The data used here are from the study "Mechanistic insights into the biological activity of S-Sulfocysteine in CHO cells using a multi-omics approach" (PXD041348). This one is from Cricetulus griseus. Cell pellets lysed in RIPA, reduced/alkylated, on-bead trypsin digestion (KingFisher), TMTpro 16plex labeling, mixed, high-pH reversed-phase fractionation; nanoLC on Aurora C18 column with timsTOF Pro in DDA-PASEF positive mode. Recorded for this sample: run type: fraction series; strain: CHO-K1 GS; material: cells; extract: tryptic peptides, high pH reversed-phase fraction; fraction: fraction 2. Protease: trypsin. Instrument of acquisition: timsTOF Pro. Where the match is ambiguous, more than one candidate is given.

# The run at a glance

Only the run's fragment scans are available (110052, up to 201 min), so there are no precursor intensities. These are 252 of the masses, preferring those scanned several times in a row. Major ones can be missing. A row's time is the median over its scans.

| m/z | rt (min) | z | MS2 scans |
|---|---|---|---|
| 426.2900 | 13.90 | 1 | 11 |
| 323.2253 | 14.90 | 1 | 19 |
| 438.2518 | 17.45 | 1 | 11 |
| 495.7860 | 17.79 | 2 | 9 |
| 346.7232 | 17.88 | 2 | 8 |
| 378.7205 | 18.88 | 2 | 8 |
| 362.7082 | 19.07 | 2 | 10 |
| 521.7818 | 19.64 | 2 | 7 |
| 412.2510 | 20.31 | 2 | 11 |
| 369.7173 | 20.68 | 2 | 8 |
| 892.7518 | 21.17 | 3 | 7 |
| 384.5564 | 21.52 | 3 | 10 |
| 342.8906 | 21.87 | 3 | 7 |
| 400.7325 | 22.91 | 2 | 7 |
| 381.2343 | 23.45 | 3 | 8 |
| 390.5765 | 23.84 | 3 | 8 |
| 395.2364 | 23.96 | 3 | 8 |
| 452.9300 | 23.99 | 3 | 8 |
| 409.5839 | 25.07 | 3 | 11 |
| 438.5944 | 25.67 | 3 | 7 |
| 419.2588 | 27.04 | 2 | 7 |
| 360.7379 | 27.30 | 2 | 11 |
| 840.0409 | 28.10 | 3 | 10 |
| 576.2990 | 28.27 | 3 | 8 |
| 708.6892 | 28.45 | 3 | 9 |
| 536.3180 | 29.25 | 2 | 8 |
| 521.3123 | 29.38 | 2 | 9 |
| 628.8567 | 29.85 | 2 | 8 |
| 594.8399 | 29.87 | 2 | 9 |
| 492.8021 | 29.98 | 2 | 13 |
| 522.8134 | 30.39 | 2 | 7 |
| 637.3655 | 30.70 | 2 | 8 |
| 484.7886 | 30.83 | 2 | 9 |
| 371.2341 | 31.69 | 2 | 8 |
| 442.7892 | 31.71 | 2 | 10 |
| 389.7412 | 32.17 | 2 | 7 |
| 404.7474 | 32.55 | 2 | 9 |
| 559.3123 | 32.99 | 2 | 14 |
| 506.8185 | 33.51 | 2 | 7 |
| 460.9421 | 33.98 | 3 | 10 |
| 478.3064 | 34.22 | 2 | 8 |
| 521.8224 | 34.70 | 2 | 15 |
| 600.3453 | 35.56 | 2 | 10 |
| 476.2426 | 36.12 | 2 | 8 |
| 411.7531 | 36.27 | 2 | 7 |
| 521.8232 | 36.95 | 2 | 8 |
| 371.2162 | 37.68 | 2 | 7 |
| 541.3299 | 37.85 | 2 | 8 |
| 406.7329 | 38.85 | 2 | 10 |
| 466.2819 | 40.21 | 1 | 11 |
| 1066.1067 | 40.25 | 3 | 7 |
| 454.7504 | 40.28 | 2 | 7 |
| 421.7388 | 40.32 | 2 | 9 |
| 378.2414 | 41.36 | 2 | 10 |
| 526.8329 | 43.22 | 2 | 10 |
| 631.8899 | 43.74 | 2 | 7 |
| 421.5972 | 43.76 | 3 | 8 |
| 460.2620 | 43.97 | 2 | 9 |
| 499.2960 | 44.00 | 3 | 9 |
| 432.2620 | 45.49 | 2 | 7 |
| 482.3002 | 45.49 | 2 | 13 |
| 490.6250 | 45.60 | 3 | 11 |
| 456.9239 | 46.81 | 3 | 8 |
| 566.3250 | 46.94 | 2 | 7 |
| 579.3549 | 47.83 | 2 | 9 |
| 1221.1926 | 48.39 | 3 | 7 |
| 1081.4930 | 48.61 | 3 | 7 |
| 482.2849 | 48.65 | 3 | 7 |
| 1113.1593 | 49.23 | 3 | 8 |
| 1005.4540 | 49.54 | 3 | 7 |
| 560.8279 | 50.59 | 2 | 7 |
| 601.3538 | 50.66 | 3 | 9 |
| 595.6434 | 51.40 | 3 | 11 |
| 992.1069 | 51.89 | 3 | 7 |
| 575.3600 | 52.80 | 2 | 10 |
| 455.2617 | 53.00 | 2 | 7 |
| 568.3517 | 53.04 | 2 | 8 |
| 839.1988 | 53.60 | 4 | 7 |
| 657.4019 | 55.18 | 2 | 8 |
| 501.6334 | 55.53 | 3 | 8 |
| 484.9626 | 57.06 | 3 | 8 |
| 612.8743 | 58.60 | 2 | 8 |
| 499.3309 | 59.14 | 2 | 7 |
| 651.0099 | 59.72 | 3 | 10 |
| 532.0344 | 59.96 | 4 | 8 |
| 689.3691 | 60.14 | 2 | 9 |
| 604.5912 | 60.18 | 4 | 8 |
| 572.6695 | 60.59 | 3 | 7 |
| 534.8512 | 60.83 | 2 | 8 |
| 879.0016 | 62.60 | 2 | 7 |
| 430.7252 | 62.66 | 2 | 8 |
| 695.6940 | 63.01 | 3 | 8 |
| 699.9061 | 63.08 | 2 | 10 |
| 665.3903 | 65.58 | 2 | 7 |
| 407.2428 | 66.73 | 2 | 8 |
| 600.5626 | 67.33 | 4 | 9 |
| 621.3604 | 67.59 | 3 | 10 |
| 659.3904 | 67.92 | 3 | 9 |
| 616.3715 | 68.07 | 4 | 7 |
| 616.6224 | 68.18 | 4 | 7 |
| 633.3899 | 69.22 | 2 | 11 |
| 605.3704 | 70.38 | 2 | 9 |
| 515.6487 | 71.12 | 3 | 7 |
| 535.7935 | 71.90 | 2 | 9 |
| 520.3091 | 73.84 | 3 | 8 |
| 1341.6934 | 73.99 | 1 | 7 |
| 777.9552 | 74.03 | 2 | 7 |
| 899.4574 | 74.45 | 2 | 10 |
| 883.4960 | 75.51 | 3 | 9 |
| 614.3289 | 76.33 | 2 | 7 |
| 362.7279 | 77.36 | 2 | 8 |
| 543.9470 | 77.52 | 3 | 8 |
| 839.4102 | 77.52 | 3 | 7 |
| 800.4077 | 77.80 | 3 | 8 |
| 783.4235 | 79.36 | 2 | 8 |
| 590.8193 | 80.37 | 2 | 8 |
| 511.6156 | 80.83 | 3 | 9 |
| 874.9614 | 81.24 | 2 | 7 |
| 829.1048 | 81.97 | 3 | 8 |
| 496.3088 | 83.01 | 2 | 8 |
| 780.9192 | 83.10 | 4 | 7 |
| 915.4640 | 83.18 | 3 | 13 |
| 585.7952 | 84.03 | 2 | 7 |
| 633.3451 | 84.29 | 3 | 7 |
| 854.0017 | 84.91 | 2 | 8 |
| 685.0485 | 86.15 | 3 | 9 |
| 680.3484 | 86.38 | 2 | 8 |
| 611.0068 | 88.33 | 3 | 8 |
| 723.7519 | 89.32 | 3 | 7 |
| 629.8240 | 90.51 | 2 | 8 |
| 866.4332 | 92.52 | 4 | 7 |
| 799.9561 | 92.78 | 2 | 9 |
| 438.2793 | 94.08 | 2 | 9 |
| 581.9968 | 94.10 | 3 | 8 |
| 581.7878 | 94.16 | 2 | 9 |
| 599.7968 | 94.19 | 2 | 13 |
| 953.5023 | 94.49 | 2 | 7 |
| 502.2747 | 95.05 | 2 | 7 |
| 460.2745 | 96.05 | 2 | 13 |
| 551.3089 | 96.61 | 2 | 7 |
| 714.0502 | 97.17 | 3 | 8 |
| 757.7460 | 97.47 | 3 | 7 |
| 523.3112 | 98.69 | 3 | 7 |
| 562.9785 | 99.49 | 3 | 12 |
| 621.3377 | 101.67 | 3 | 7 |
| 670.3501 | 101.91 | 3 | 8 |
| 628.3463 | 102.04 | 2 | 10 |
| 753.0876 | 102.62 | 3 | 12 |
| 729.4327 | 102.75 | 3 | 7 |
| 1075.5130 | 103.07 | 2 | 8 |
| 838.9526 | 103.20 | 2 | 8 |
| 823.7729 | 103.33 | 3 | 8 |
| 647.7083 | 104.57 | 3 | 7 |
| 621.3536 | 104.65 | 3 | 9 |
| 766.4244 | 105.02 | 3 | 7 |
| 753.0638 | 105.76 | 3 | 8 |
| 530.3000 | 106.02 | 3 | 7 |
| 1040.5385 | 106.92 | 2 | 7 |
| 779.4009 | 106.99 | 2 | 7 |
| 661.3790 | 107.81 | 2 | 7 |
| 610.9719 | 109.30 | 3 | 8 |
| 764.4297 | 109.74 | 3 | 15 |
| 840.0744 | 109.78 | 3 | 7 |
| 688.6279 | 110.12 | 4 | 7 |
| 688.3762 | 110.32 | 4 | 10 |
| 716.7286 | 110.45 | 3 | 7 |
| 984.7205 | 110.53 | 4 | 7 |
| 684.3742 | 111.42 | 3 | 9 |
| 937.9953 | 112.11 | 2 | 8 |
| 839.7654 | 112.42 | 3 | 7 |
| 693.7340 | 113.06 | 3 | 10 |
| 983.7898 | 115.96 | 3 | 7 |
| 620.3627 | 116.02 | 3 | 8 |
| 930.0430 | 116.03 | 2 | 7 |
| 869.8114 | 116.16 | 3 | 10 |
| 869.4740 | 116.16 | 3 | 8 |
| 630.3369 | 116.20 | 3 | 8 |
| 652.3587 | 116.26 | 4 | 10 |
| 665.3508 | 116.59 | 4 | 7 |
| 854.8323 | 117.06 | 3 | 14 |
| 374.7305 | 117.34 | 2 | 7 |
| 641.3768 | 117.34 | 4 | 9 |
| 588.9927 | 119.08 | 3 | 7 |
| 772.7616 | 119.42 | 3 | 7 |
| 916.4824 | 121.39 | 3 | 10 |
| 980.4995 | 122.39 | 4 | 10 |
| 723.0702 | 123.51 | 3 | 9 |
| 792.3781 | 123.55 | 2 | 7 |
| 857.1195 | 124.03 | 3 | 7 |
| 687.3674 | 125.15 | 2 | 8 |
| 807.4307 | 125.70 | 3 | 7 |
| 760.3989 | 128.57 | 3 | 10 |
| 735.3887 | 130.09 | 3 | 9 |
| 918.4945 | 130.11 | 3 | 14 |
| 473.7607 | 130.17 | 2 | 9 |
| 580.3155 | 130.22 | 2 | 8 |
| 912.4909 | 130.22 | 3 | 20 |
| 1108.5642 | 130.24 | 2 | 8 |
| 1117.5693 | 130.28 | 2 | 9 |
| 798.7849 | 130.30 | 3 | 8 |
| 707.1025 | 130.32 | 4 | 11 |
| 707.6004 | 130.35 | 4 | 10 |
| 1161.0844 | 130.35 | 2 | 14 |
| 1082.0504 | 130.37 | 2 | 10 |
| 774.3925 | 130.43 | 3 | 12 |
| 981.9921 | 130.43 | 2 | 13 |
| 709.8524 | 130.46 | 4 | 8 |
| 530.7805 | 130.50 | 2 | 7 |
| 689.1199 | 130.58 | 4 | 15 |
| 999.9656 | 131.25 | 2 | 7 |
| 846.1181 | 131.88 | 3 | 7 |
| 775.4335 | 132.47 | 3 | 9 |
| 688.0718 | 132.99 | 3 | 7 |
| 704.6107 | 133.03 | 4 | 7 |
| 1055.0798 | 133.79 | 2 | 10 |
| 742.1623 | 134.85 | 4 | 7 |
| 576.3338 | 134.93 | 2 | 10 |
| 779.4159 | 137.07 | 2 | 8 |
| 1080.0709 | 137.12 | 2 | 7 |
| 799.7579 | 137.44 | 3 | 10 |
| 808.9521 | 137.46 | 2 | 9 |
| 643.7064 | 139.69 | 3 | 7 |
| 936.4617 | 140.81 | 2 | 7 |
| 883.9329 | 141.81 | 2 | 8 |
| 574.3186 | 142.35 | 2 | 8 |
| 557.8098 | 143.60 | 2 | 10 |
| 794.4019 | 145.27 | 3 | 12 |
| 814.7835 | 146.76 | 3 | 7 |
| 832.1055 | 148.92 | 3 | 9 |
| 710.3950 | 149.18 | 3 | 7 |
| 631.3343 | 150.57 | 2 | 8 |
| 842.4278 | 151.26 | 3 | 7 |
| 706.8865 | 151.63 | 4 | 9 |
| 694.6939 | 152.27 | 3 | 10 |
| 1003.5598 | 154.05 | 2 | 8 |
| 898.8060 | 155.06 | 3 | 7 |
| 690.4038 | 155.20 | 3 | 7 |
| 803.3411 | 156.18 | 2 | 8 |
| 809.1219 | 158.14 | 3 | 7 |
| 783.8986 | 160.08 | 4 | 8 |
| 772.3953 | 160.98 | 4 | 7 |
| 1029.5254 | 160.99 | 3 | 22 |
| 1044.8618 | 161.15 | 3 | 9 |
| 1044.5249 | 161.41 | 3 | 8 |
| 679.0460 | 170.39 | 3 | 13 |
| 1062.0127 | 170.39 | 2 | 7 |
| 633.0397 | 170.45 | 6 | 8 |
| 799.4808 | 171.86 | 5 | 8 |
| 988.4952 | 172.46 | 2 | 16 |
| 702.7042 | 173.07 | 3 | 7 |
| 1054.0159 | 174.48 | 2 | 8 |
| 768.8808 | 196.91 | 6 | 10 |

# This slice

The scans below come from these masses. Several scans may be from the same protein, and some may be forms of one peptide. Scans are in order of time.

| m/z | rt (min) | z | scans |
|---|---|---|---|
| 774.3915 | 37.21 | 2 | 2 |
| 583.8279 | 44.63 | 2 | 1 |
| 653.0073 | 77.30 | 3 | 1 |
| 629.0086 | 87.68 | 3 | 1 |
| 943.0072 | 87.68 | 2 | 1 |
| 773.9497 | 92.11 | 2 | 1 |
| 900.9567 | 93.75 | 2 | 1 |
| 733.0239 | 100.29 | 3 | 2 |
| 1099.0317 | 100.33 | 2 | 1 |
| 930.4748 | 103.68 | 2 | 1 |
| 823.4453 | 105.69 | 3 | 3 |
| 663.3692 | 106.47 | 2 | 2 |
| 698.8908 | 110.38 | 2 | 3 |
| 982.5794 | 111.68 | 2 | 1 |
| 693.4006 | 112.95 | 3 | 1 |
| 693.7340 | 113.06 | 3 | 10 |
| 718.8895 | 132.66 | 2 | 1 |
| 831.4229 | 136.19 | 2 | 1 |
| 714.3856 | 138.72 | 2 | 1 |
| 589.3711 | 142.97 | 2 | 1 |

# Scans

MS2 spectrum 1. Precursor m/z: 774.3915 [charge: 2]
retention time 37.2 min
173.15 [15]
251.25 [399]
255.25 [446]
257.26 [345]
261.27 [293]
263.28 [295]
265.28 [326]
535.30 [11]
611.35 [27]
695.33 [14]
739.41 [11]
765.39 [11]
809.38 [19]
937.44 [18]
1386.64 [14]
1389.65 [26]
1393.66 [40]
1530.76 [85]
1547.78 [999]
Best hit: [TMTpro]-TEC[Carbamidomethyl]NQC[Carbamidomethyl]K[TMTpro] 90%
Fragment assignments:
173.15 [15] <?>
251.25 [399] <?>
255.25 [446] <?>
257.26 [345] <?>
261.27 [293] <?>
263.28 [295] <?>
265.28 [326] <?>
535.30 [11] <b2>
611.35 [27] <y2>
695.33 [14] <b3>
739.41 [11] <y3>
765.39 [11] <parent-H2O²⁺>
809.38 [19] <b4>
937.44 [18] <b5>
1386.64 [14] <?>
1389.65 [26] <?>
1393.66 [40] <?>
1530.76 [85] <?>
1547.78 [999] <parent>

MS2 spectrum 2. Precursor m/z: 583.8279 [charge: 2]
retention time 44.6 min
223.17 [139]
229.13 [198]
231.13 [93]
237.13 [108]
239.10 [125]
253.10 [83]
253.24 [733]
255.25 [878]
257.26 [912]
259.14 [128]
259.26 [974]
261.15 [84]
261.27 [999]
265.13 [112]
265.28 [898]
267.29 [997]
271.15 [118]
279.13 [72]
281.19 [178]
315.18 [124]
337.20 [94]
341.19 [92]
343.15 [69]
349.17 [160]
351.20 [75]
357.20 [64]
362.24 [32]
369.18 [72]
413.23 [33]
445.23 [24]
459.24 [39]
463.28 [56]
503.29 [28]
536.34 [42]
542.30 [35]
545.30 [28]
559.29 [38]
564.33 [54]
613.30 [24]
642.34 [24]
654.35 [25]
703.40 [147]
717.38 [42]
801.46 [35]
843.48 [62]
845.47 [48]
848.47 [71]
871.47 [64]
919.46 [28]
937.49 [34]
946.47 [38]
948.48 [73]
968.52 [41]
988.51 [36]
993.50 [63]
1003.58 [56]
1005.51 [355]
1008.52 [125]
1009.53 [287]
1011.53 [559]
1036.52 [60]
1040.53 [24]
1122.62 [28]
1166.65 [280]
Best hit: no peptide assigned

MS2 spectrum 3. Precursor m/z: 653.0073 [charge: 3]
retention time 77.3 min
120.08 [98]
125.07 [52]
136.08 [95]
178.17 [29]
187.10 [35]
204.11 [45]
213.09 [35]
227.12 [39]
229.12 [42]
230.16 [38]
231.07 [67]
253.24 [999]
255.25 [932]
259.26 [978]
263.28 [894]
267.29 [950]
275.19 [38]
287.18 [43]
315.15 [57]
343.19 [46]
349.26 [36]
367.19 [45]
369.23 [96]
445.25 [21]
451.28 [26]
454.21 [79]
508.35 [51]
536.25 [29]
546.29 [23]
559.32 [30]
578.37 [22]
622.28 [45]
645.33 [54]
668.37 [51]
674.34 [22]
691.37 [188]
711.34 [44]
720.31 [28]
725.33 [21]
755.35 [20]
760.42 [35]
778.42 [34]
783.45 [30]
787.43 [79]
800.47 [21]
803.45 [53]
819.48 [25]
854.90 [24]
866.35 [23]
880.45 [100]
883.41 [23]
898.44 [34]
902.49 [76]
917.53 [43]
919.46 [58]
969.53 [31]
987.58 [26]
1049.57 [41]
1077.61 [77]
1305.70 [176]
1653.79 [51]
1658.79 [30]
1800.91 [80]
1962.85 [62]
Best hit: [TMTpro]-RDDILC[Carbamidomethyl]PDC[Carbamidomethyl]GK[TMTpro] 55% or another sequence or form 45%
Fragment assignments:
120.08 [98] <?>
125.07 [52] <?>
136.08 [95] <?>
178.17 [29] <?>
187.10 [35] <?>
204.11 [45] <?>
213.09 [35] <?>
227.12 [39] <?>
229.12 [42] <?>
230.16 [38] <?>
231.07 [67] <?>
253.24 [999] <?>
255.25 [932] <?>
259.26 [978] <?>
263.28 [894] <?>
267.29 [950] <?>
275.19 [38] <?>
287.18 [43] <?>
315.15 [57] <?>
343.19 [46] <?>
349.26 [36] <?>
367.19 [45] <?>
369.23 [96] <?>
445.25 [21] <?>
451.28 [26] <?>
454.21 [79] <?>
508.35 [51] <y2>
536.25 [29] <?>
546.29 [23] <?>
559.32 [30] <b2-NH3>
578.37 [22] <?>
622.28 [45] <?>
645.33 [54] <b8²⁺>
668.37 [51] <y3>
674.34 [22] <b3-NH3>
691.37 [188] <b3>
711.34 [44] <?>
720.31 [28] <?>
725.33 [21] <b9²⁺>
755.35 [20] <?>
760.42 [35] <?>
778.42 [34] <?>
783.45 [30] <?>
787.43 [79] <b4-NH3>
800.47 [21] <?>
803.45 [53] <?>
819.48 [25] <?>
854.90 [24] <?>
866.35 [23] <?>
880.45 [100] <y5>
883.41 [23] <?>
898.44 [34] <?>
902.49 [76] <?>
917.53 [43] <b5>
919.46 [58] <?>
969.53 [31] <?>
987.58 [26] <?>
1049.57 [41] <?>
1077.61 [77] <?>
1305.70 [176] <?>
1653.79 [51] <?>
1658.79 [30] <?>
1800.91 [80] <?>
1962.85 [62] <?>

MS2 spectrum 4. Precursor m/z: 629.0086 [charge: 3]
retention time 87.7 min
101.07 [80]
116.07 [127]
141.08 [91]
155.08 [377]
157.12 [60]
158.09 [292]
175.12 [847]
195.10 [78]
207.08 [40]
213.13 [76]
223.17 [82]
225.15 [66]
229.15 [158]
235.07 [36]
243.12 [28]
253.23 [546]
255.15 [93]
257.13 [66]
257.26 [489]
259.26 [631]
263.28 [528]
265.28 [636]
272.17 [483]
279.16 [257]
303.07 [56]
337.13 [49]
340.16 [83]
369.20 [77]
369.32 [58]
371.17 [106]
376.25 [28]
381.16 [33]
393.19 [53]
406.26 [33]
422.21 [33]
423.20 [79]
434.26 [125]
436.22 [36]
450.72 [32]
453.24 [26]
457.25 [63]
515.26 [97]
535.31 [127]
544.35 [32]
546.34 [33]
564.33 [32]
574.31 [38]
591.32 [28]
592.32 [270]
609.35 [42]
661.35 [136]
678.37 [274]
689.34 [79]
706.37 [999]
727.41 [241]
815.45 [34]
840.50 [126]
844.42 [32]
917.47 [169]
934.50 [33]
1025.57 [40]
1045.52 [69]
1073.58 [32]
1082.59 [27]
Best hit: [TMTpro]-ETGNPGGQLVLAGDPR 99%
Fragment assignments:
101.07 [80] <Q immonium>
116.07 [127] <?>
141.08 [91] <?>
155.08 [377] <int(PG)>
157.12 [60] <?>
158.09 [292] <y1-NH3>
175.12 [847] <y1>
195.10 [78] <?>
207.08 [40] <?>
213.13 [76] <?>
223.17 [82] <?>
225.15 [66] <?>
229.15 [158] <?>
235.07 [36] <?>
243.12 [28] <?>
253.23 [546] <?>
255.15 [93] <y2-NH3>
257.13 [66] <?>
257.26 [489] <?>
259.26 [631] <?>
263.28 [528] <?>
265.28 [636] <?>
272.17 [483] <y2>
279.16 [257] <?>
303.07 [56] <?>
337.13 [49] <?>
340.16 [83] <int(PGGQ)>
369.20 [77] <?>
369.32 [58] <?>
371.17 [106] <?>
376.25 [28] <?>
381.16 [33] <?>
393.19 [53] <?>
406.26 [33] <a1>
422.21 [33] <?>
423.20 [79] <?>
434.26 [125] <b1>
436.22 [36] <?>
450.72 [32] <?>
453.24 [26] <int(PGGQL)>
457.25 [63] <?>
515.26 [97] <y5>
535.31 [127] <b2>
544.35 [32] <?>
546.34 [33] <?>
564.33 [32] <a3>
574.31 [38] <b3-H2O>
591.32 [28] <?>
592.32 [270] <b3>
609.35 [42] <?>
661.35 [136] <?>
678.37 [274] <a4>
689.34 [79] <b4-NH3>
706.37 [999] <b4>
727.41 [241] <y7>
815.45 [34] <?>
840.50 [126] <y8>
844.42 [32] <?>
917.47 [169] <b7>
934.50 [33] <?>
1025.57 [40] <y10>
1045.52 [69] <b8>
1073.58 [32] <?>
1082.59 [27] <y11>

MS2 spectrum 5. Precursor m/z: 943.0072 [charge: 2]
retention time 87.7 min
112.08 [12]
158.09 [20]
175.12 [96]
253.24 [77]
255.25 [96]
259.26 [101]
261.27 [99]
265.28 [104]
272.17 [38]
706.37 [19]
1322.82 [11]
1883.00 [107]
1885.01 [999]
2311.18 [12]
Same neutral mass as scan 4, in a different charge state and at about the same time. Shared peaks include scan 4's b4, y1 and y2.
Best hit: [TMTpro]-ETGNPGGQLVLAGDPR 60% or another sequence or form 40%
Fragment assignments:
112.08 [12] <?>
158.09 [20] <y1-NH3>
175.12 [96] <y1>
253.24 [77] <?>
255.25 [96] <?>
259.26 [101] <?>
261.27 [99] <?>
265.28 [104] <?>
272.17 [38] <y2>
706.37 [19] <b4>
1322.82 [11] <?>
1883.00 [107] <?>
1885.01 [999] <parent>
2311.18 [12] <?>

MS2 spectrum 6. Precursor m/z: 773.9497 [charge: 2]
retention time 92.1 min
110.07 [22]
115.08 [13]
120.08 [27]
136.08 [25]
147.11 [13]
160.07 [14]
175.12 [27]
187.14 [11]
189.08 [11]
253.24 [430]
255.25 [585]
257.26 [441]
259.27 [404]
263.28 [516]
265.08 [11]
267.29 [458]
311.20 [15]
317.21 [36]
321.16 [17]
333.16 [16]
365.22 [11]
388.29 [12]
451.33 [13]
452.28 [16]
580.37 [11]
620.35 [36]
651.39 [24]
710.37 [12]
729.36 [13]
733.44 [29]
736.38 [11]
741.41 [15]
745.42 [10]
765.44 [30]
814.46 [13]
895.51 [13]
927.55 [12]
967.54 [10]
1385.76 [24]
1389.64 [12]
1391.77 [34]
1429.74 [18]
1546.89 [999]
Best hit: [TMTpro]-SVELYAEK[TMTpro] 70% or another sequence or form 30%
Fragment assignments:
110.07 [22] <?>
115.08 [13] <?>
120.08 [27] <?>
136.08 [25] <Y immonium>
147.11 [13] <?>
160.07 [14] <?>
175.12 [27] <?>
187.14 [11] <?>
189.08 [11] <?>
253.24 [430] <?>
255.25 [585] <?>
257.26 [441] <?>
259.27 [404] <?>
263.28 [516] <?>
265.08 [11] <?>
267.29 [458] <?>
311.20 [15] <?>
317.21 [36] <?>
321.16 [17] <?>
333.16 [16] <?>
365.22 [11] <?>
388.29 [12] <?>
451.33 [13] <y1>
452.28 [16] <?>
580.37 [11] <y2>
620.35 [36] <b3>
651.39 [24] <y3>
710.37 [12] <?>
729.36 [13] <?>
733.44 [29] <b4>
736.38 [11] <?>
741.41 [15] <?>
745.42 [10] <?>
765.44 [30] <parent-NH3²⁺>
814.46 [13] <y4>
895.51 [13] <?>
927.55 [12] <y5>
967.54 [10] <b6>
1385.76 [24] <?>
1389.64 [12] <?>
1391.77 [34] <?>
1429.74 [18] <?>
1546.89 [999] <parent>

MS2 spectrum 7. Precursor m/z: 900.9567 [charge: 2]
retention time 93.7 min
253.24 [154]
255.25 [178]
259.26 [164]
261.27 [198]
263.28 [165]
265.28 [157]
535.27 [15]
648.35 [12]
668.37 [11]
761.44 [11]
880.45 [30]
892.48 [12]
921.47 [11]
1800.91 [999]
Best hit: [TMTpro]-DDILC[Carbamidomethyl]PDC[Carbamidomethyl]GK[TMTpro] 90%
Fragment assignments:
253.24 [154] <?>
255.25 [178] <?>
259.26 [164] <?>
261.27 [198] <?>
263.28 [165] <?>
265.28 [157] <?>
535.27 [15] <b2>
648.35 [12] <b3>
668.37 [11] <y3>
761.44 [11] <b4>
880.45 [30] <y5>
892.48 [12] <?>
921.47 [11] <b5>
1800.91 [999] <parent>

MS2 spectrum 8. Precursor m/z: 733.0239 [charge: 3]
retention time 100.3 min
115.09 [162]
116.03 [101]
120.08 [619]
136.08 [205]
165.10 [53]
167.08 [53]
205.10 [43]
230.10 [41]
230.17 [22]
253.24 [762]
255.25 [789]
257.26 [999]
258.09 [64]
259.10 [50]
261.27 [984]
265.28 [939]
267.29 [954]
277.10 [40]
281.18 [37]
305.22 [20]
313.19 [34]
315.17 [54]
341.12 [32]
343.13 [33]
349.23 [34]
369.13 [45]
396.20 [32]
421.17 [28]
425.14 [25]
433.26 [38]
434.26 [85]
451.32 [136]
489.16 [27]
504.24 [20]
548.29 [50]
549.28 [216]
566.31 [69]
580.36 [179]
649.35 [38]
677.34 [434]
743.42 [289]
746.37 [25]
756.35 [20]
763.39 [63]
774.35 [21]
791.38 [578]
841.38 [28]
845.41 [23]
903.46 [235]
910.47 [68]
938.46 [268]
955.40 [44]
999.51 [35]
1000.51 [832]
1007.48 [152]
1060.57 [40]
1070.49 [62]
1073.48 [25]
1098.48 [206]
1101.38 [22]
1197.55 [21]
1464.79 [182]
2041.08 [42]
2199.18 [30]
Best hit: [TMTpro]-EDQNFC[Carbamidomethyl]VPC[Carbamidomethyl]YEK[TMTpro] 99%
Fragment assignments:
115.09 [162] <?>
116.03 [101] <?>
120.08 [619] <F immonium>
136.08 [205] <Y immonium>
165.10 [53] <?>
167.08 [53] <?>
205.10 [43] <?>
230.10 [41] <?>
230.17 [22] <?>
253.24 [762] <?>
255.25 [789] <?>
257.26 [999] <?>
258.09 [64] <?>
259.10 [50] <?>
261.27 [984] <?>
265.28 [939] <?>
267.29 [954] <?>
277.10 [40] <?>
281.18 [37] <?>
305.22 [20] <?>
313.19 [34] <?>
315.17 [54] <?>
341.12 [32] <?>
343.13 [33] <?>
349.23 [34] <?>
369.13 [45] <?>
396.20 [32] <?>
421.17 [28] <?>
425.14 [25] <?>
433.26 [38] <?>
434.26 [85] <b1>
451.32 [136] <y1>
489.16 [27] <?>
504.24 [20] <?>
548.29 [50] <?>
549.28 [216] <b2>
566.31 [69] <?>
580.36 [179] <y2>
649.35 [38] <a3>
677.34 [434] <b3>
743.42 [289] <y3>
746.37 [25] <?>
756.35 [20] <?>
763.39 [63] <a4>
774.35 [21] <b4-NH3>
791.38 [578] <b4>
841.38 [28] <?>
845.41 [23] <?>
903.46 [235] <y4>
910.47 [68] <?>
938.46 [268] <b5>
955.40 [44] <?>
999.51 [35] <?>
1000.51 [832] <y5>
1007.48 [152] <?>
1060.57 [40] <?>
1070.49 [62] <a6>
1073.48 [25] <?>
1098.48 [206] <b6>
1101.38 [22] <?>
1197.55 [21] <b7>
1464.79 [182] <?>
2041.08 [42] <?>
2199.18 [30] <?>

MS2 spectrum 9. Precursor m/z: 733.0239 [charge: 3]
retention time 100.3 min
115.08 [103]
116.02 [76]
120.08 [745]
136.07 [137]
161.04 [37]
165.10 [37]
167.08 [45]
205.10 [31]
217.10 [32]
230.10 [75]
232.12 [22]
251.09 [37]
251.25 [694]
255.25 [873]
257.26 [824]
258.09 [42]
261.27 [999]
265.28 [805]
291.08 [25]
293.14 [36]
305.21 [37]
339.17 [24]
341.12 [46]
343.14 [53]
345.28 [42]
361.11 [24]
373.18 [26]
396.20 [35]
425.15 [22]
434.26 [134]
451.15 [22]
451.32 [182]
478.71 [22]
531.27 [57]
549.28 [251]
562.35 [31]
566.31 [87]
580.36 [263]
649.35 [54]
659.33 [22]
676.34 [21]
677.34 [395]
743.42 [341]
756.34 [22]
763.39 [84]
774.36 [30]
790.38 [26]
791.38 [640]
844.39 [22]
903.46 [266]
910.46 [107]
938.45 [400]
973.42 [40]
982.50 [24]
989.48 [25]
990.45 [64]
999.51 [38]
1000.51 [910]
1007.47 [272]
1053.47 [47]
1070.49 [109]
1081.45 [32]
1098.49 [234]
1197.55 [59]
Same precursor as scan 8 and at about the same time. The peaks in common include that scan's b5, b6, b7, y1, y2, y3, y4 and y5.
Best hit: [TMTpro]-EDQNFC[Carbamidomethyl]VPC[Carbamidomethyl]YEK[TMTpro] 99%
Fragment assignments:
115.08 [103] <?>
116.02 [76] <?>
120.08 [745] <F immonium>
136.07 [137] <Y immonium>
161.04 [37] <?>
165.10 [37] <?>
167.08 [45] <?>
205.10 [31] <?>
217.10 [32] <?>
230.10 [75] <?>
232.12 [22] <?>
251.09 [37] <?>
251.25 [694] <?>
255.25 [873] <?>
257.26 [824] <?>
258.09 [42] <int(PC[Carbamidomethyl])>
261.27 [999] <?>
265.28 [805] <?>
291.08 [25] <?>
293.14 [36] <?>
305.21 [37] <intact tag>
339.17 [24] <?>
341.12 [46] <?>
343.14 [53] <?>
345.28 [42] <?>
361.11 [24] <?>
373.18 [26] <?>
396.20 [35] <?>
425.15 [22] <?>
434.26 [134] <b1>
451.15 [22] <?>
451.32 [182] <y1>
478.71 [22] <?>
531.27 [57] <b2-H2O>
549.28 [251] <b2>
562.35 [31] <y2-H2O>
566.31 [87] <?>
580.36 [263] <y2>
649.35 [54] <a3>
659.33 [22] <b3-H2O>
676.34 [21] <?>
677.34 [395] <b3>
743.42 [341] <y3>
756.34 [22] <?>
763.39 [84] <a4>
774.36 [30] <b4-NH3>
790.38 [26] <?>
791.38 [640] <b4>
844.39 [22] <?>
903.46 [266] <y4>
910.46 [107] <a5>
938.45 [400] <b5>
973.42 [40] <?>
982.50 [24] <y5-H2O>
989.48 [25] <?>
990.45 [64] <?>
999.51 [38] <?>
1000.51 [910] <y5>
1007.47 [272] <?>
1053.47 [47] <?>
1070.49 [109] <a6>
1081.45 [32] <b6-NH3>
1098.49 [234] <b6>
1197.55 [59] <b7>

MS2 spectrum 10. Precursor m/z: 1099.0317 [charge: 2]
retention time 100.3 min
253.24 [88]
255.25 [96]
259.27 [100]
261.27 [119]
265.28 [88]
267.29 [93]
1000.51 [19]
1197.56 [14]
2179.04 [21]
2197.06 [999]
Best hit: [TMTpro]-EDQNFC[Carbamidomethyl]VPC[Carbamidomethyl]YEK[TMTpro] 60% or another sequence or form 40%
Fragment assignments:
253.24 [88] <?>
255.25 [96] <?>
259.27 [100] <?>
261.27 [119] <?>
265.28 [88] <?>
267.29 [93] <?>
1000.51 [19] <y5>
1197.56 [14] <b7>
2179.04 [21] <?>
2197.06 [999] <parent>

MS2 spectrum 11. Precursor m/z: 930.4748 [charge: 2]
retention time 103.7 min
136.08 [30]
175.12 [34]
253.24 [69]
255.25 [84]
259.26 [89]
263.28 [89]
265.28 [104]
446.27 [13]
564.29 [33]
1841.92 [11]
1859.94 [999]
Best hit: [TMTpro]-SGDPVNYYVDTAVR 60% or another sequence or form 40%
Fragment assignments:
136.08 [30] <Y immonium>
175.12 [34] <y1>
253.24 [69] <?>
255.25 [84] <?>
259.26 [89] <?>
263.28 [89] <?>
265.28 [104] <?>
446.27 [13] <y4>
564.29 [33] <b3>
1841.92 [11] <?>
1859.94 [999] <parent>

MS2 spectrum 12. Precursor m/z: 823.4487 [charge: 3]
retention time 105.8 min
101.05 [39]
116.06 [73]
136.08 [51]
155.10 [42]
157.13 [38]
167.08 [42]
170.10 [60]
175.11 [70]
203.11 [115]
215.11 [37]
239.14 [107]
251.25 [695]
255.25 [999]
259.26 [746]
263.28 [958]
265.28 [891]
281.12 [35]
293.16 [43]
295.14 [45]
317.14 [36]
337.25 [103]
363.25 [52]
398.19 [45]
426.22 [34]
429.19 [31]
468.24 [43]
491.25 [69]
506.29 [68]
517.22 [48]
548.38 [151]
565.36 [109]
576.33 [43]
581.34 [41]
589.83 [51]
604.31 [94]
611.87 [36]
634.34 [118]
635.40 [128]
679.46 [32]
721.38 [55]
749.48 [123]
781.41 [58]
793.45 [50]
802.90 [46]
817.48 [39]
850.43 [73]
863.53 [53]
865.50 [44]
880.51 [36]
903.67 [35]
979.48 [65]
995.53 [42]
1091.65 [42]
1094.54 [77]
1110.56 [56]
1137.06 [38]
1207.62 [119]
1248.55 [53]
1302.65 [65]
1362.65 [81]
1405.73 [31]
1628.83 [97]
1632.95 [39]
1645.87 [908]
Best hit: [TMTpro]-TNTETENLPVESTLSPK[TMTpro] 50% or another sequence or form 50%
Fragment assignments:
101.05 [39] <?>
116.06 [73] <?>
136.08 [51] <?>
155.10 [42] <?>
157.13 [38] <?>
167.08 [42] <?>
170.10 [60] <?>
175.11 [70] <?>
203.11 [115] <?>
215.11 [37] <?>
239.14 [107] <?>
251.25 [695] <?>
255.25 [999] <?>
259.26 [746] <?>
263.28 [958] <?>
265.28 [891] <?>
281.12 [35] <?>
293.16 [43] <?>
295.14 [45] <?>
317.14 [36] <?>
337.25 [103] <?>
363.25 [52] <?>
398.19 [45] <?>
426.22 [34] <?>
429.19 [31] <?>
468.24 [43] <?>
491.25 [69] <?>
506.29 [68] <?>
517.22 [48] <?>
548.38 [151] <y2>
565.36 [109] <?>
576.33 [43] <?>
581.34 [41] <?>
589.83 [51] <?>
604.31 [94] <?>
611.87 [36] <?>
634.34 [118] <?>
635.40 [128] <y3>
679.46 [32] <?>
721.38 [55] <?>
749.48 [123] <?>
781.41 [58] <?>
793.45 [50] <?>
802.90 [46] <?>
817.48 [39] <?>
850.43 [73] <?>
863.53 [53] <?>
865.50 [44] <?>
880.51 [36] <?>
903.67 [35] <?>
979.48 [65] <?>
995.53 [42] <?>
1091.65 [42] <?>
1094.54 [77] <b7>
1110.56 [56] <?>
1137.06 [38] <?>
1207.62 [119] <b8>
1248.55 [53] <?>
1302.65 [65] <?>
1362.65 [81] <?>
1405.73 [31] <?>
1628.83 [97] <?>
1632.95 [39] <?>
1645.87 [908] <?>

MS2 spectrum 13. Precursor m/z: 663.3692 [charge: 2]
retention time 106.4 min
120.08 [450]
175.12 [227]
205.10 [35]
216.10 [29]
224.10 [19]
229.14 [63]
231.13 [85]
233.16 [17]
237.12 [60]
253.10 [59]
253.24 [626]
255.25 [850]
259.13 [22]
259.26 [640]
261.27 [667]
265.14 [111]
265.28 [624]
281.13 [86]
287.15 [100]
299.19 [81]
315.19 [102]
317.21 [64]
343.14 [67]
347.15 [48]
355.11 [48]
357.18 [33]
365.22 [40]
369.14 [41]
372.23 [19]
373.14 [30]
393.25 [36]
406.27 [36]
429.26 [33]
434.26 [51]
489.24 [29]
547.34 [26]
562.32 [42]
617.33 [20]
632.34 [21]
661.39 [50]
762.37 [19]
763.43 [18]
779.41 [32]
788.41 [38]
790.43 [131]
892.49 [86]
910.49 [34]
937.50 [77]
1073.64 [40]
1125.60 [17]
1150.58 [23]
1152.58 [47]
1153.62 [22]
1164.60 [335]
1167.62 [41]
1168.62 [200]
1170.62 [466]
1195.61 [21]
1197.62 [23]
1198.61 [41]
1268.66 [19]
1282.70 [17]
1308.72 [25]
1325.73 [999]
Best hit: [TMTpro]-ELNEFLTR 80% or another sequence or form 20%
Fragment assignments:
120.08 [450] <F immonium>
175.12 [227] <y1>
205.10 [35] <?>
216.10 [29] <?>
224.10 [19] <?>
229.14 [63] <?>
231.13 [85] <?>
233.16 [17] <?>
237.12 [60] <?>
253.10 [59] <?>
253.24 [626] <?>
255.25 [850] <?>
259.13 [22] <?>
259.26 [640] <?>
261.27 [667] <?>
265.14 [111] <?>
265.28 [624] <?>
281.13 [86] <?>
287.15 [100] <?>
299.19 [81] <?>
315.19 [102] <?>
317.21 [64] <?>
343.14 [67] <?>
347.15 [48] <?>
355.11 [48] <?>
357.18 [33] <?>
365.22 [40] <?>
369.14 [41] <?>
372.23 [19] <?>
373.14 [30] <?>
393.25 [36] <?>
406.27 [36] <?>
429.26 [33] <?>
434.26 [51] <b1>
489.24 [29] <?>
547.34 [26] <b2>
562.32 [42] <?>
617.33 [20] <?>
632.34 [21] <?>
661.39 [50] <b3>
762.37 [19] <y6-NH3>
763.43 [18] <?>
779.41 [32] <y6>
788.41 [38] <?>
790.43 [131] <b4>
892.49 [86] <y7>
910.49 [34] <?>
937.50 [77] <b5>
1073.64 [40] <?>
1125.60 [17] <?>
1150.58 [23] <?>
1152.58 [47] <?>
1153.62 [22] <?>
1164.60 [335] <?>
1167.62 [41] <?>
1168.62 [200] <?>
1170.62 [466] <?>
1195.61 [21] <?>
1197.62 [23] <?>
1198.61 [41] <?>
1268.66 [19] <?>
1282.70 [17] <?>
1308.72 [25] <?>
1325.73 [999] <parent>

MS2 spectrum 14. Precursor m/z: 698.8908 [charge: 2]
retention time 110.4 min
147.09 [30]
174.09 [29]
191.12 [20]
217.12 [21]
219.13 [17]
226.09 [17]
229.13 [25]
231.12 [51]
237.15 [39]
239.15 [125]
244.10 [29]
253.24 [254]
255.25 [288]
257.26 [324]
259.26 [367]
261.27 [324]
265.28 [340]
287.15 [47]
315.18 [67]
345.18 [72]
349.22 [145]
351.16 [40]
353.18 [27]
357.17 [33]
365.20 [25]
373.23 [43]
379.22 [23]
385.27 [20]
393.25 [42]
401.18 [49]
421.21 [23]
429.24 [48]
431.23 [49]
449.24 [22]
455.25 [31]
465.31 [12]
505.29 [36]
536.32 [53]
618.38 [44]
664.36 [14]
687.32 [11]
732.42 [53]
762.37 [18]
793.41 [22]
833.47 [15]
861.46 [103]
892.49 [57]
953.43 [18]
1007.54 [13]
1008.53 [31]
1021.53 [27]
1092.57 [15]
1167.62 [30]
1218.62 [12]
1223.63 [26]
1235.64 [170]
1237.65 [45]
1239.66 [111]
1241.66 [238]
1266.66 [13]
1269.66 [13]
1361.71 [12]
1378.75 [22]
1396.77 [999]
Best hit: [TMTpro]-AELNEFLTR 90%
Fragment assignments:
147.09 [30] <?>
174.09 [29] <?>
191.12 [20] <?>
217.12 [21] <?>
219.13 [17] <?>
226.09 [17] <?>
229.13 [25] <?>
231.12 [51] <?>
237.15 [39] <?>
239.15 [125] <?>
244.10 [29] <?>
253.24 [254] <?>
255.25 [288] <?>
257.26 [324] <?>
259.26 [367] <?>
261.27 [324] <?>
265.28 [340] <?>
287.15 [47] <?>
315.18 [67] <?>
345.18 [72] <?>
349.22 [145] <?>
351.16 [40] <?>
353.18 [27] <?>
357.17 [33] <?>
365.20 [25] <?>
373.23 [43] <?>
379.22 [23] <?>
385.27 [20] <?>
393.25 [42] <?>
401.18 [49] <?>
421.21 [23] <?>
429.24 [48] <?>
431.23 [49] <?>
449.24 [22] <?>
455.25 [31] <?>
465.31 [12] <?>
505.29 [36] <b2>
536.32 [53] <y4>
618.38 [44] <b3>
664.36 [14] <?>
687.32 [11] <?>
732.42 [53] <b4>
762.37 [18] <y6-NH3>
793.41 [22] <?>
833.47 [15] <a5>
861.46 [103] <b5>
892.49 [57] <y7>
953.43 [18] <?>
1007.54 [13] <?>
1008.53 [31] <b6>
1021.53 [27] <y8>
1092.57 [15] <?>
1167.62 [30] <?>
1218.62 [12] <?>
1223.63 [26] <?>
1235.64 [170] <?>
1237.65 [45] <?>
1239.66 [111] <?>
1241.66 [238] <?>
1266.66 [13] <?>
1269.66 [13] <?>
1361.71 [12] <?>
1378.75 [22] <?>
1396.77 [999] <parent>

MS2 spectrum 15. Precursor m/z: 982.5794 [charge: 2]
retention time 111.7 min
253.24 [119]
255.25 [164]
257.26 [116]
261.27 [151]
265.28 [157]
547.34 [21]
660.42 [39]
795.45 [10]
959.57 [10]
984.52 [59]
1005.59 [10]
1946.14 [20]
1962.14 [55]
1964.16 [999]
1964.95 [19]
Best hit: [TMTpro]-EILPTTPISEQK[TMTpro] 90%
Fragment assignments:
253.24 [119] <?>
255.25 [164] <?>
257.26 [116] <?>
261.27 [151] <?>
265.28 [157] <?>
547.34 [21] <b2>
660.42 [39] <b3>
795.45 [10] <y4>
959.57 [10] <b6>
984.52 [59] <?>
1005.59 [10] <y6>
1946.14 [20] <?>
1962.14 [55] <?>
1964.16 [999] <parent>
1964.95 [19] <?>

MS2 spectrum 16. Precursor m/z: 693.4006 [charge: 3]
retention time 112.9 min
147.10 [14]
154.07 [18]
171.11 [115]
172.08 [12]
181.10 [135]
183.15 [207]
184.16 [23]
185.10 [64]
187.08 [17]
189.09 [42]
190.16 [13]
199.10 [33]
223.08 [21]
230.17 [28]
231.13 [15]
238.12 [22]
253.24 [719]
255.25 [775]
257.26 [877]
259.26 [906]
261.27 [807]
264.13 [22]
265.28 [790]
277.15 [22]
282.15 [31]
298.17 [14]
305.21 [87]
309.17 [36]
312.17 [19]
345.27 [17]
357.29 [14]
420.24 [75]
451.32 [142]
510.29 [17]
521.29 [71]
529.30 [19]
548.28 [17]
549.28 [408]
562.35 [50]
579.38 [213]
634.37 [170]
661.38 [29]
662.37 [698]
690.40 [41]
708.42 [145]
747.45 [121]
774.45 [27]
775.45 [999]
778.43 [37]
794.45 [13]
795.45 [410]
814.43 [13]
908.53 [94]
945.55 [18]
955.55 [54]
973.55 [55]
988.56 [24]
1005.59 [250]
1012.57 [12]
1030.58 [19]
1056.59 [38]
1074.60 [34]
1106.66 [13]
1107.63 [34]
Best hit: [TMTpro]-DEILPTTPISQQK[TMTpro] 99%
Fragment assignments:
147.10 [14] <?>
154.07 [18] <?>
171.11 [115] <?>
172.08 [12] <?>
181.10 [135] <?>
183.15 [207] <?>
184.16 [23] <?>
185.10 [64] <?>
187.08 [17] <?>
189.09 [42] <?>
190.16 [13] <?>
199.10 [33] <?>
223.08 [21] <?>
230.17 [28] <?>
231.13 [15] <?>
238.12 [22] <?>
253.24 [719] <?>
255.25 [775] <?>
257.26 [877] <?>
259.26 [906] <?>
261.27 [807] <?>
264.13 [22] <?>
265.28 [790] <?>
277.15 [22] <?>
282.15 [31] <?>
298.17 [14] <int(PIS)>
305.21 [87] <intact tag>
309.17 [36] <?>
312.17 [19] <?>
345.27 [17] <?>
357.29 [14] <?>
420.24 [75] <b1>
451.32 [142] <y1>
510.29 [17] <?>
521.29 [71] <a2>
529.30 [19] <?>
548.28 [17] <?>
549.28 [408] <b2>
562.35 [50] <y2-NH3>
579.38 [213] <y2>
634.37 [170] <a3>
661.38 [29] <?>
662.37 [698] <b3>
690.40 [41] <?>
708.42 [145] <?>
747.45 [121] <a4>
774.45 [27] <?>
775.45 [999] <b4>
778.43 [37] <?>
794.45 [13] <?>
795.45 [410] <?>
814.43 [13] <?>
908.53 [94] <?>
945.55 [18] <a6>
955.55 [54] <b6-H2O>
973.55 [55] <b6>
988.56 [24] <?>
1005.59 [250] <?>
1012.57 [12] <?>
1030.58 [19] <?>
1056.59 [38] <b7-H2O>
1074.60 [34] <b7>
1106.66 [13] <?>
1107.63 [34] <?>

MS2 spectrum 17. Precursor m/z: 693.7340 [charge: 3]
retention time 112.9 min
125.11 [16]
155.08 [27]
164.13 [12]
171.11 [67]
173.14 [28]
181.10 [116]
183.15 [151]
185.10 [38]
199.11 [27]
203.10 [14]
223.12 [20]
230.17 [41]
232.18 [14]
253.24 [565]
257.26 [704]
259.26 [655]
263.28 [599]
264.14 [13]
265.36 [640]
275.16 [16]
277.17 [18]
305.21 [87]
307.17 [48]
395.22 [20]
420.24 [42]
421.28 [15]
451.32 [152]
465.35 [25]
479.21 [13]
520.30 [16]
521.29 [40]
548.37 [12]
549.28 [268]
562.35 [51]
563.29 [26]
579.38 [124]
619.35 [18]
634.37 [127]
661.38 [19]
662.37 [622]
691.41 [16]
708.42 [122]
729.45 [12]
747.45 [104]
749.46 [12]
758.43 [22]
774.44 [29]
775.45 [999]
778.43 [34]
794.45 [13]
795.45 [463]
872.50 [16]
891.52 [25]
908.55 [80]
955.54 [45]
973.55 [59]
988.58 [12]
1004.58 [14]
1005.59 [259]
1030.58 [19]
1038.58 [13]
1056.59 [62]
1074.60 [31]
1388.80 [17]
Against scan 15, the neutral mass is about 115.04 Da heavier. Shared peaks include that scan's y4 and y6. Moved by the same mass: that scan's b2 to 662.37 (b3 here), b3 to 775.45 (b4 here), b6 to 1074.60 (b7 here).
Best hit: [TMTpro]-DEILPTTPISEQK[TMTpro] 99%
Fragment assignments:
125.11 [16] <?>
155.08 [27] <?>
164.13 [12] <?>
171.11 [67] <int(PT-CO)>
173.14 [28] <?>
181.10 [116] <?>
183.15 [151] <?>
185.10 [38] <?>
199.11 [27] <int(PT)>
203.10 [14] <int(TT)>
223.12 [20] <?>
230.17 [41] <?>
232.18 [14] <?>
253.24 [565] <?>
257.26 [704] <?>
259.26 [655] <?>
263.28 [599] <?>
264.14 [13] <?>
265.36 [640] <?>
275.16 [16] <?>
277.17 [18] <?>
305.21 [87] <intact tag>
307.17 [48] <?>
395.22 [20] <?>
420.24 [42] <b1>
421.28 [15] <?>
451.32 [152] <y1>
465.35 [25] <?>
479.21 [13] <?>
520.30 [16] <?>
521.29 [40] <a2>
548.37 [12] <?>
549.28 [268] <b2>
562.35 [51] <y2-NH3>
563.29 [26] <?>
579.38 [124] <y2>
619.35 [18] <?>
634.37 [127] <a3>
661.38 [19] <?>
662.37 [622] <b3>
691.41 [16] <?>
708.42 [122] <y3>
729.45 [12] <?>
747.45 [104] <a4>
749.46 [12] <?>
758.43 [22] <?>
774.44 [29] <?>
775.45 [999] <b4>
778.43 [34] <y4-NH3>
794.45 [13] <?>
795.45 [463] <y4>
872.50 [16] <b5>
891.52 [25] <y5-NH3>
908.55 [80] <?>
955.54 [45] <b6-H2O>
973.55 [59] <b6>
988.58 [12] <?>
1004.58 [14] <?>
1005.59 [259] <y6>
1030.58 [19] <?>
1038.58 [13] <?>
1056.59 [62] <b7-H2O>
1074.60 [31] <b7>
1388.80 [17] <?>

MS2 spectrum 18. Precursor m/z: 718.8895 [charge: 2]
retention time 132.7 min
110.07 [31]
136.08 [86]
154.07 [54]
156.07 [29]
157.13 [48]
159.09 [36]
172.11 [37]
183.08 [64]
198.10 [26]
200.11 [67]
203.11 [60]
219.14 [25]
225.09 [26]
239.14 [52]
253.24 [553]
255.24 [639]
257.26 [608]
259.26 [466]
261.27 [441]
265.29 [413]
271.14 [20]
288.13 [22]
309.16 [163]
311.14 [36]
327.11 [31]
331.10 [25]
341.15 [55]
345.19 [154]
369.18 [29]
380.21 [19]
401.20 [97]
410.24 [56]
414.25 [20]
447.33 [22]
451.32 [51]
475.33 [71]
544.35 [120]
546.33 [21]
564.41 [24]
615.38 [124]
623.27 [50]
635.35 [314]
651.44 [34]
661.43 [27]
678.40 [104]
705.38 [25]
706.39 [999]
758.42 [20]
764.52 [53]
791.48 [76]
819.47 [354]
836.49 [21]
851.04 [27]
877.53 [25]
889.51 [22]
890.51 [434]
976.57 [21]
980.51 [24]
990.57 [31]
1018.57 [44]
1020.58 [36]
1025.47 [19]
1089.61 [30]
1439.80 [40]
Best hit: [TMTpro]-GLC[Carbamidomethyl]AIAQAESL 98%
Fragment assignments:
110.07 [31] <?>
136.08 [86] <?>
154.07 [54] <?>
156.07 [29] <?>
157.13 [48] <?>
159.09 [36] <?>
172.11 [37] <?>
183.08 [64] <?>
198.10 [26] <?>
200.11 [67] <?>
203.11 [60] <?>
219.14 [25] <?>
225.09 [26] <?>
239.14 [52] <?>
253.24 [553] <?>
255.24 [639] <?>
257.26 [608] <?>
259.26 [466] <?>
261.27 [441] <?>
265.29 [413] <?>
271.14 [20] <?>
288.13 [22] <?>
309.16 [163] <?>
311.14 [36] <?>
327.11 [31] <?>
331.10 [25] <?>
341.15 [55] <?>
345.19 [154] <?>
369.18 [29] <?>
380.21 [19] <?>
401.20 [97] <y4-H2O>
410.24 [56] <?>
414.25 [20] <?>
447.33 [22] <a2>
451.32 [51] <?>
475.33 [71] <b2>
544.35 [120] <?>
546.33 [21] <?>
564.41 [24] <?>
615.38 [124] <?>
623.27 [50] <?>
635.35 [314] <b3>
651.44 [34] <?>
661.43 [27] <?>
678.40 [104] <a4>
705.38 [25] <?>
706.39 [999] <b4>
758.42 [20] <?>
764.52 [53] <?>
791.48 [76] <a5>
819.47 [354] <b5>
836.49 [21] <?>
851.04 [27] <?>
877.53 [25] <?>
889.51 [22] <?>
890.51 [434] <b6>
976.57 [21] <?>
980.51 [24] <?>
990.57 [31] <a7>
1018.57 [44] <b7>
1020.58 [36] <?>
1025.47 [19] <?>
1089.61 [30] <b8>
1439.80 [40] <?>

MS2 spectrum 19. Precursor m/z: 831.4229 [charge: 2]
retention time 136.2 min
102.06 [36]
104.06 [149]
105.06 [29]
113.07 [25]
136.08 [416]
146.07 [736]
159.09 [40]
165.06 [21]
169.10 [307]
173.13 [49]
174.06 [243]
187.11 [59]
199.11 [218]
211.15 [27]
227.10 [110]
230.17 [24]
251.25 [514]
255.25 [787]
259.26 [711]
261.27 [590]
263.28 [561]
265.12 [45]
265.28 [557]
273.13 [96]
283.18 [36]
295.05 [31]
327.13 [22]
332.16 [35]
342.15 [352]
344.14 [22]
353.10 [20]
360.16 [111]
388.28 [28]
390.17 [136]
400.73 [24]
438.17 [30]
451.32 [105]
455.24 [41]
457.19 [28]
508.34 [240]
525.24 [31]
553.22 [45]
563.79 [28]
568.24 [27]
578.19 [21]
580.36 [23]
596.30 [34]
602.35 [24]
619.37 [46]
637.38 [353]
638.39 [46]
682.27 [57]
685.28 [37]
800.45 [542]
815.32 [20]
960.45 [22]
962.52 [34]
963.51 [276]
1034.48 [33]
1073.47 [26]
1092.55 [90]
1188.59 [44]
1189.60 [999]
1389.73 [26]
Best hit: [Acetyl]-MVSIPEYYEGK[TMTpro] 99%
Fragment assignments:
102.06 [36] <?>
104.06 [149] <?>
105.06 [29] <?>
113.07 [25] <?>
136.08 [416] <Y immonium>
146.07 [736] <a1>
159.09 [40] <?>
165.06 [21] <?>
169.10 [307] <int(VS-H2O)>
173.13 [49] <?>
174.06 [243] <b1>
187.11 [59] <int(VS)>
199.11 [218] <int(PE-CO)>
211.15 [27] <int(IP)>
227.10 [110] <int(PE)>
230.17 [24] <?>
251.25 [514] <?>
255.25 [787] <?>
259.26 [711] <?>
261.27 [590] <?>
263.28 [561] <?>
265.12 [45] <?>
265.28 [557] <?>
273.13 [96] <b2>
283.18 [36] <?>
295.05 [31] <?>
327.13 [22] <?>
332.16 [35] <a3>
342.15 [352] <b3-H2O>
344.14 [22] <?>
353.10 [20] <?>
360.16 [111] <b3>
388.28 [28] <?>
390.17 [136] <int(PEY)>
400.73 [24] <?>
438.17 [30] <?>
451.32 [105] <y1>
455.24 [41] <b4-H2O>
457.19 [28] <?>
508.34 [240] <y2>
525.24 [31] <?>
553.22 [45] <?>
563.79 [28] <?>
568.24 [27] <?>
578.19 [21] <?>
580.36 [23] <?>
596.30 [34] <?>
602.35 [24] <?>
619.37 [46] <y3-H2O>
637.38 [353] <y3>
638.39 [46] <?>
682.27 [57] <int(PEYYE)>
685.28 [37] <?>
800.45 [542] <y4>
815.32 [20] <?>
960.45 [22] <?>
962.52 [34] <?>
963.51 [276] <y5>
1034.48 [33] <?>
1073.47 [26] <?>
1092.55 [90] <y6>
1188.59 [44] <?>
1189.60 [999] <y7>
1389.73 [26] <y9>

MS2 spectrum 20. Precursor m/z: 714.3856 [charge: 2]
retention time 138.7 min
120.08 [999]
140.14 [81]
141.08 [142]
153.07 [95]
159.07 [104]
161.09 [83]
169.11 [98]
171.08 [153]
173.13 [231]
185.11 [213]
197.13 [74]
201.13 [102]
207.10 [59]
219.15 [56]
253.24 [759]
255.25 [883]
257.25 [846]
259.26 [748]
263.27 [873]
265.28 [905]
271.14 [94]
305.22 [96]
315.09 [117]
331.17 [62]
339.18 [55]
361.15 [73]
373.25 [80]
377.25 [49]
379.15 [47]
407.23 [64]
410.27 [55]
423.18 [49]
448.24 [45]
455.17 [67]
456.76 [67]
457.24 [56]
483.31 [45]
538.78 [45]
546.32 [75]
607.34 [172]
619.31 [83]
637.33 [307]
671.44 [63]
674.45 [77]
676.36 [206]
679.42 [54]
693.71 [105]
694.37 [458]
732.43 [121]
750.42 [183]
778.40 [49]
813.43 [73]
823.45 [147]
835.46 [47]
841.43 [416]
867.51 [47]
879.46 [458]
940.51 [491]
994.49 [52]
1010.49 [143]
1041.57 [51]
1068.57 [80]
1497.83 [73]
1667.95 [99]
Best hit: [TMTpro]-SSQSFVQLDL 98%
Fragment assignments:
120.08 [999] <F immonium>
140.14 [81] <?>
141.08 [142] <?>
153.07 [95] <?>
159.07 [104] <?>
161.09 [83] <?>
169.11 [98] <?>
171.08 [153] <?>
173.13 [231] <?>
185.11 [213] <?>
197.13 [74] <?>
201.13 [102] <?>
207.10 [59] <?>
219.15 [56] <?>
253.24 [759] <?>
255.25 [883] <?>
257.25 [846] <?>
259.26 [748] <?>
263.27 [873] <?>
265.28 [905] <?>
271.14 [94] <?>
305.22 [96] <?>
315.09 [117] <?>
331.17 [62] <?>
339.18 [55] <?>
361.15 [73] <?>
373.25 [80] <?>
377.25 [49] <?>
379.15 [47] <?>
407.23 [64] <?>
410.27 [55] <?>
423.18 [49] <?>
448.24 [45] <?>
455.17 [67] <?>
456.76 [67] <?>
457.24 [56] <?>
483.31 [45] <?>
538.78 [45] <?>
546.32 [75] <?>
607.34 [172] <b3>
619.31 [83] <?>
637.33 [307] <?>
671.44 [63] <?>
674.45 [77] <?>
676.36 [206] <b4-H2O>
679.42 [54] <?>
693.71 [105] <?>
694.37 [458] <b4>
732.43 [121] <?>
750.42 [183] <?>
778.40 [49] <?>
813.43 [73] <?>
823.45 [147] <?>
835.46 [47] <?>
841.43 [416] <b5>
867.51 [47] <?>
879.46 [458] <?>
940.51 [491] <b6>
994.49 [52] <?>
1010.49 [143] <?>
1041.57 [51] <?>
1068.57 [80] <b7>
1497.83 [73] <?>
1667.95 [99] <?>

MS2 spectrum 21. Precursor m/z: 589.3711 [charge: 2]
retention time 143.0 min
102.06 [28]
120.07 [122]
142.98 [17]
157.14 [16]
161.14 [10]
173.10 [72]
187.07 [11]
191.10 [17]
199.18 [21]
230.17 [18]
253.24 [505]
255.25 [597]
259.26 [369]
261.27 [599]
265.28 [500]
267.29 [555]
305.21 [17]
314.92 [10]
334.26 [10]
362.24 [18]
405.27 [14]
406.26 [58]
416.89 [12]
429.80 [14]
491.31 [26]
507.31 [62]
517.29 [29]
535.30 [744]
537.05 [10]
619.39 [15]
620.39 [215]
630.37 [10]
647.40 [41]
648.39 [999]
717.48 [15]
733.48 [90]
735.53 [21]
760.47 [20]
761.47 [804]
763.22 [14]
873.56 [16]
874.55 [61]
Best hit: [TMTpro]-TEIIILAT 99%
Fragment assignments:
102.06 [28] <y1-H2O>
120.07 [122] <y1>
142.98 [17] <?>
157.14 [16] <?>
161.14 [10] <?>
173.10 [72] <?>
187.07 [11] <?>
191.10 [17] <y2>
199.18 [21] <?>
230.17 [18] <?>
253.24 [505] <?>
255.25 [597] <?>
259.26 [369] <?>
261.27 [599] <?>
265.28 [500] <?>
267.29 [555] <?>
305.21 [17] <intact tag>
314.92 [10] <?>
334.26 [10] <?>
362.24 [18] <?>
405.27 [14] <?>
406.26 [58] <b1>
416.89 [12] <?>
429.80 [14] <?>
491.31 [26] <?>
507.31 [62] <a2>
517.29 [29] <b2-H2O>
535.30 [744] <b2>
537.05 [10] <?>
619.39 [15] <?>
620.39 [215] <a3>
630.37 [10] <?>
647.40 [41] <?>
648.39 [999] <b3>
717.48 [15] <?>
733.48 [90] <a4>
735.53 [21] <?>
760.47 [20] <?>
761.47 [804] <b4>
763.22 [14] <?>
873.56 [16] <?>
874.55 [61] <b5>

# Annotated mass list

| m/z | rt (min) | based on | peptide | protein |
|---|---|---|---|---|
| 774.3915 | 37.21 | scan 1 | [TMTpro]-TEC[Carbamidomethyl]NQC[Carbamidomethyl]K[TMTpro] | Ewsr1 |
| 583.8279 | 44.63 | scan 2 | unassigned | - |
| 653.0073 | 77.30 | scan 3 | [TMTpro]-RDDILC[Carbamidomethyl]PDC[Carbamidomethyl]GK[TMTpro] (uncertain) | Fhl2, if the peptide is right |
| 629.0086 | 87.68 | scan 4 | [TMTpro]-ETGNPGGQLVLAGDPR | Mov10 |
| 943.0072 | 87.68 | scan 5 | [TMTpro]-ETGNPGGQLVLAGDPR (uncertain) | Mov10, if the peptide is right |
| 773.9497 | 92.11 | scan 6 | [TMTpro]-SVELYAEK[TMTpro] (uncertain) | Rps3, if the peptide is right |
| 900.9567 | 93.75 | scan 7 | [TMTpro]-DDILC[Carbamidomethyl]PDC[Carbamidomethyl]GK[TMTpro] | Fhl2 |
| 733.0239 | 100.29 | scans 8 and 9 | [TMTpro]-EDQNFC[Carbamidomethyl]VPC[Carbamidomethyl]YEK[TMTpro] | Fhl2 |
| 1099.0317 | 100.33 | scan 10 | [TMTpro]-EDQNFC[Carbamidomethyl]VPC[Carbamidomethyl]YEK[TMTpro] (uncertain) | Fhl2, if the peptide is right |
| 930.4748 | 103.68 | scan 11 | [TMTpro]-SGDPVNYYVDTAVR (uncertain) | Rps3, if the peptide is right |
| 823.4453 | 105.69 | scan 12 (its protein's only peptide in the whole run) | [TMTpro]-TNTETENLPVESTLSPK[TMTpro] (only a guess) | Tgs1, if the peptide is right (rests on one peptide) |
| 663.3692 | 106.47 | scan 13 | [TMTpro]-ELNEFLTR (uncertain) | Rps3, if the peptide is right |
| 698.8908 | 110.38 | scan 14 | [TMTpro]-AELNEFLTR | Rps3 |
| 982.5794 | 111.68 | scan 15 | [TMTpro]-EILPTTPISEQK[TMTpro] | Rps3 |
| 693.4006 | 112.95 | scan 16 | [TMTpro]-DEILPTTPISQQK[TMTpro] | a variant or close relative of Rps3 |
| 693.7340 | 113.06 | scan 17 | [TMTpro]-DEILPTTPISEQK[TMTpro] | Rps3 |
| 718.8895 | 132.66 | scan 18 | [TMTpro]-GLC[Carbamidomethyl]AIAQAESL | Rps3 |
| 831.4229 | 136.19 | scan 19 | [Acetyl]-MVSIPEYYEGK[TMTpro] | Far1 |
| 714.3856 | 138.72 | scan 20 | [TMTpro]-SSQSFVQLDL | Mov10 |
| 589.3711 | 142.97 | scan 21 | [TMTpro]-TEIIILAT | Rps3 |

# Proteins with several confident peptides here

- Scans 4 and 20: 2 peptides of RNA helicase (Mov10, A0A8C2LZL3). These scans cover residues 668-683 and 884-893 of its 1004 residues. Scan 5 may belong here too.
- Scans 7, 8 and 9: 2 peptides of Four and a half LIM domains 2 (Fhl2, G3H5P2). These scans cover residues 145-156 and 268-277 of its 279 residues. Scans 3 and 10 may belong here too.
- Scans 14, 15, 16, 17, 18 and 21: 6 peptides of Small ribosomal subunit protein uS3 (Rps3, A0A8C2QHB3) or of its close relatives. Scans 6, 11 and 13 may belong here too.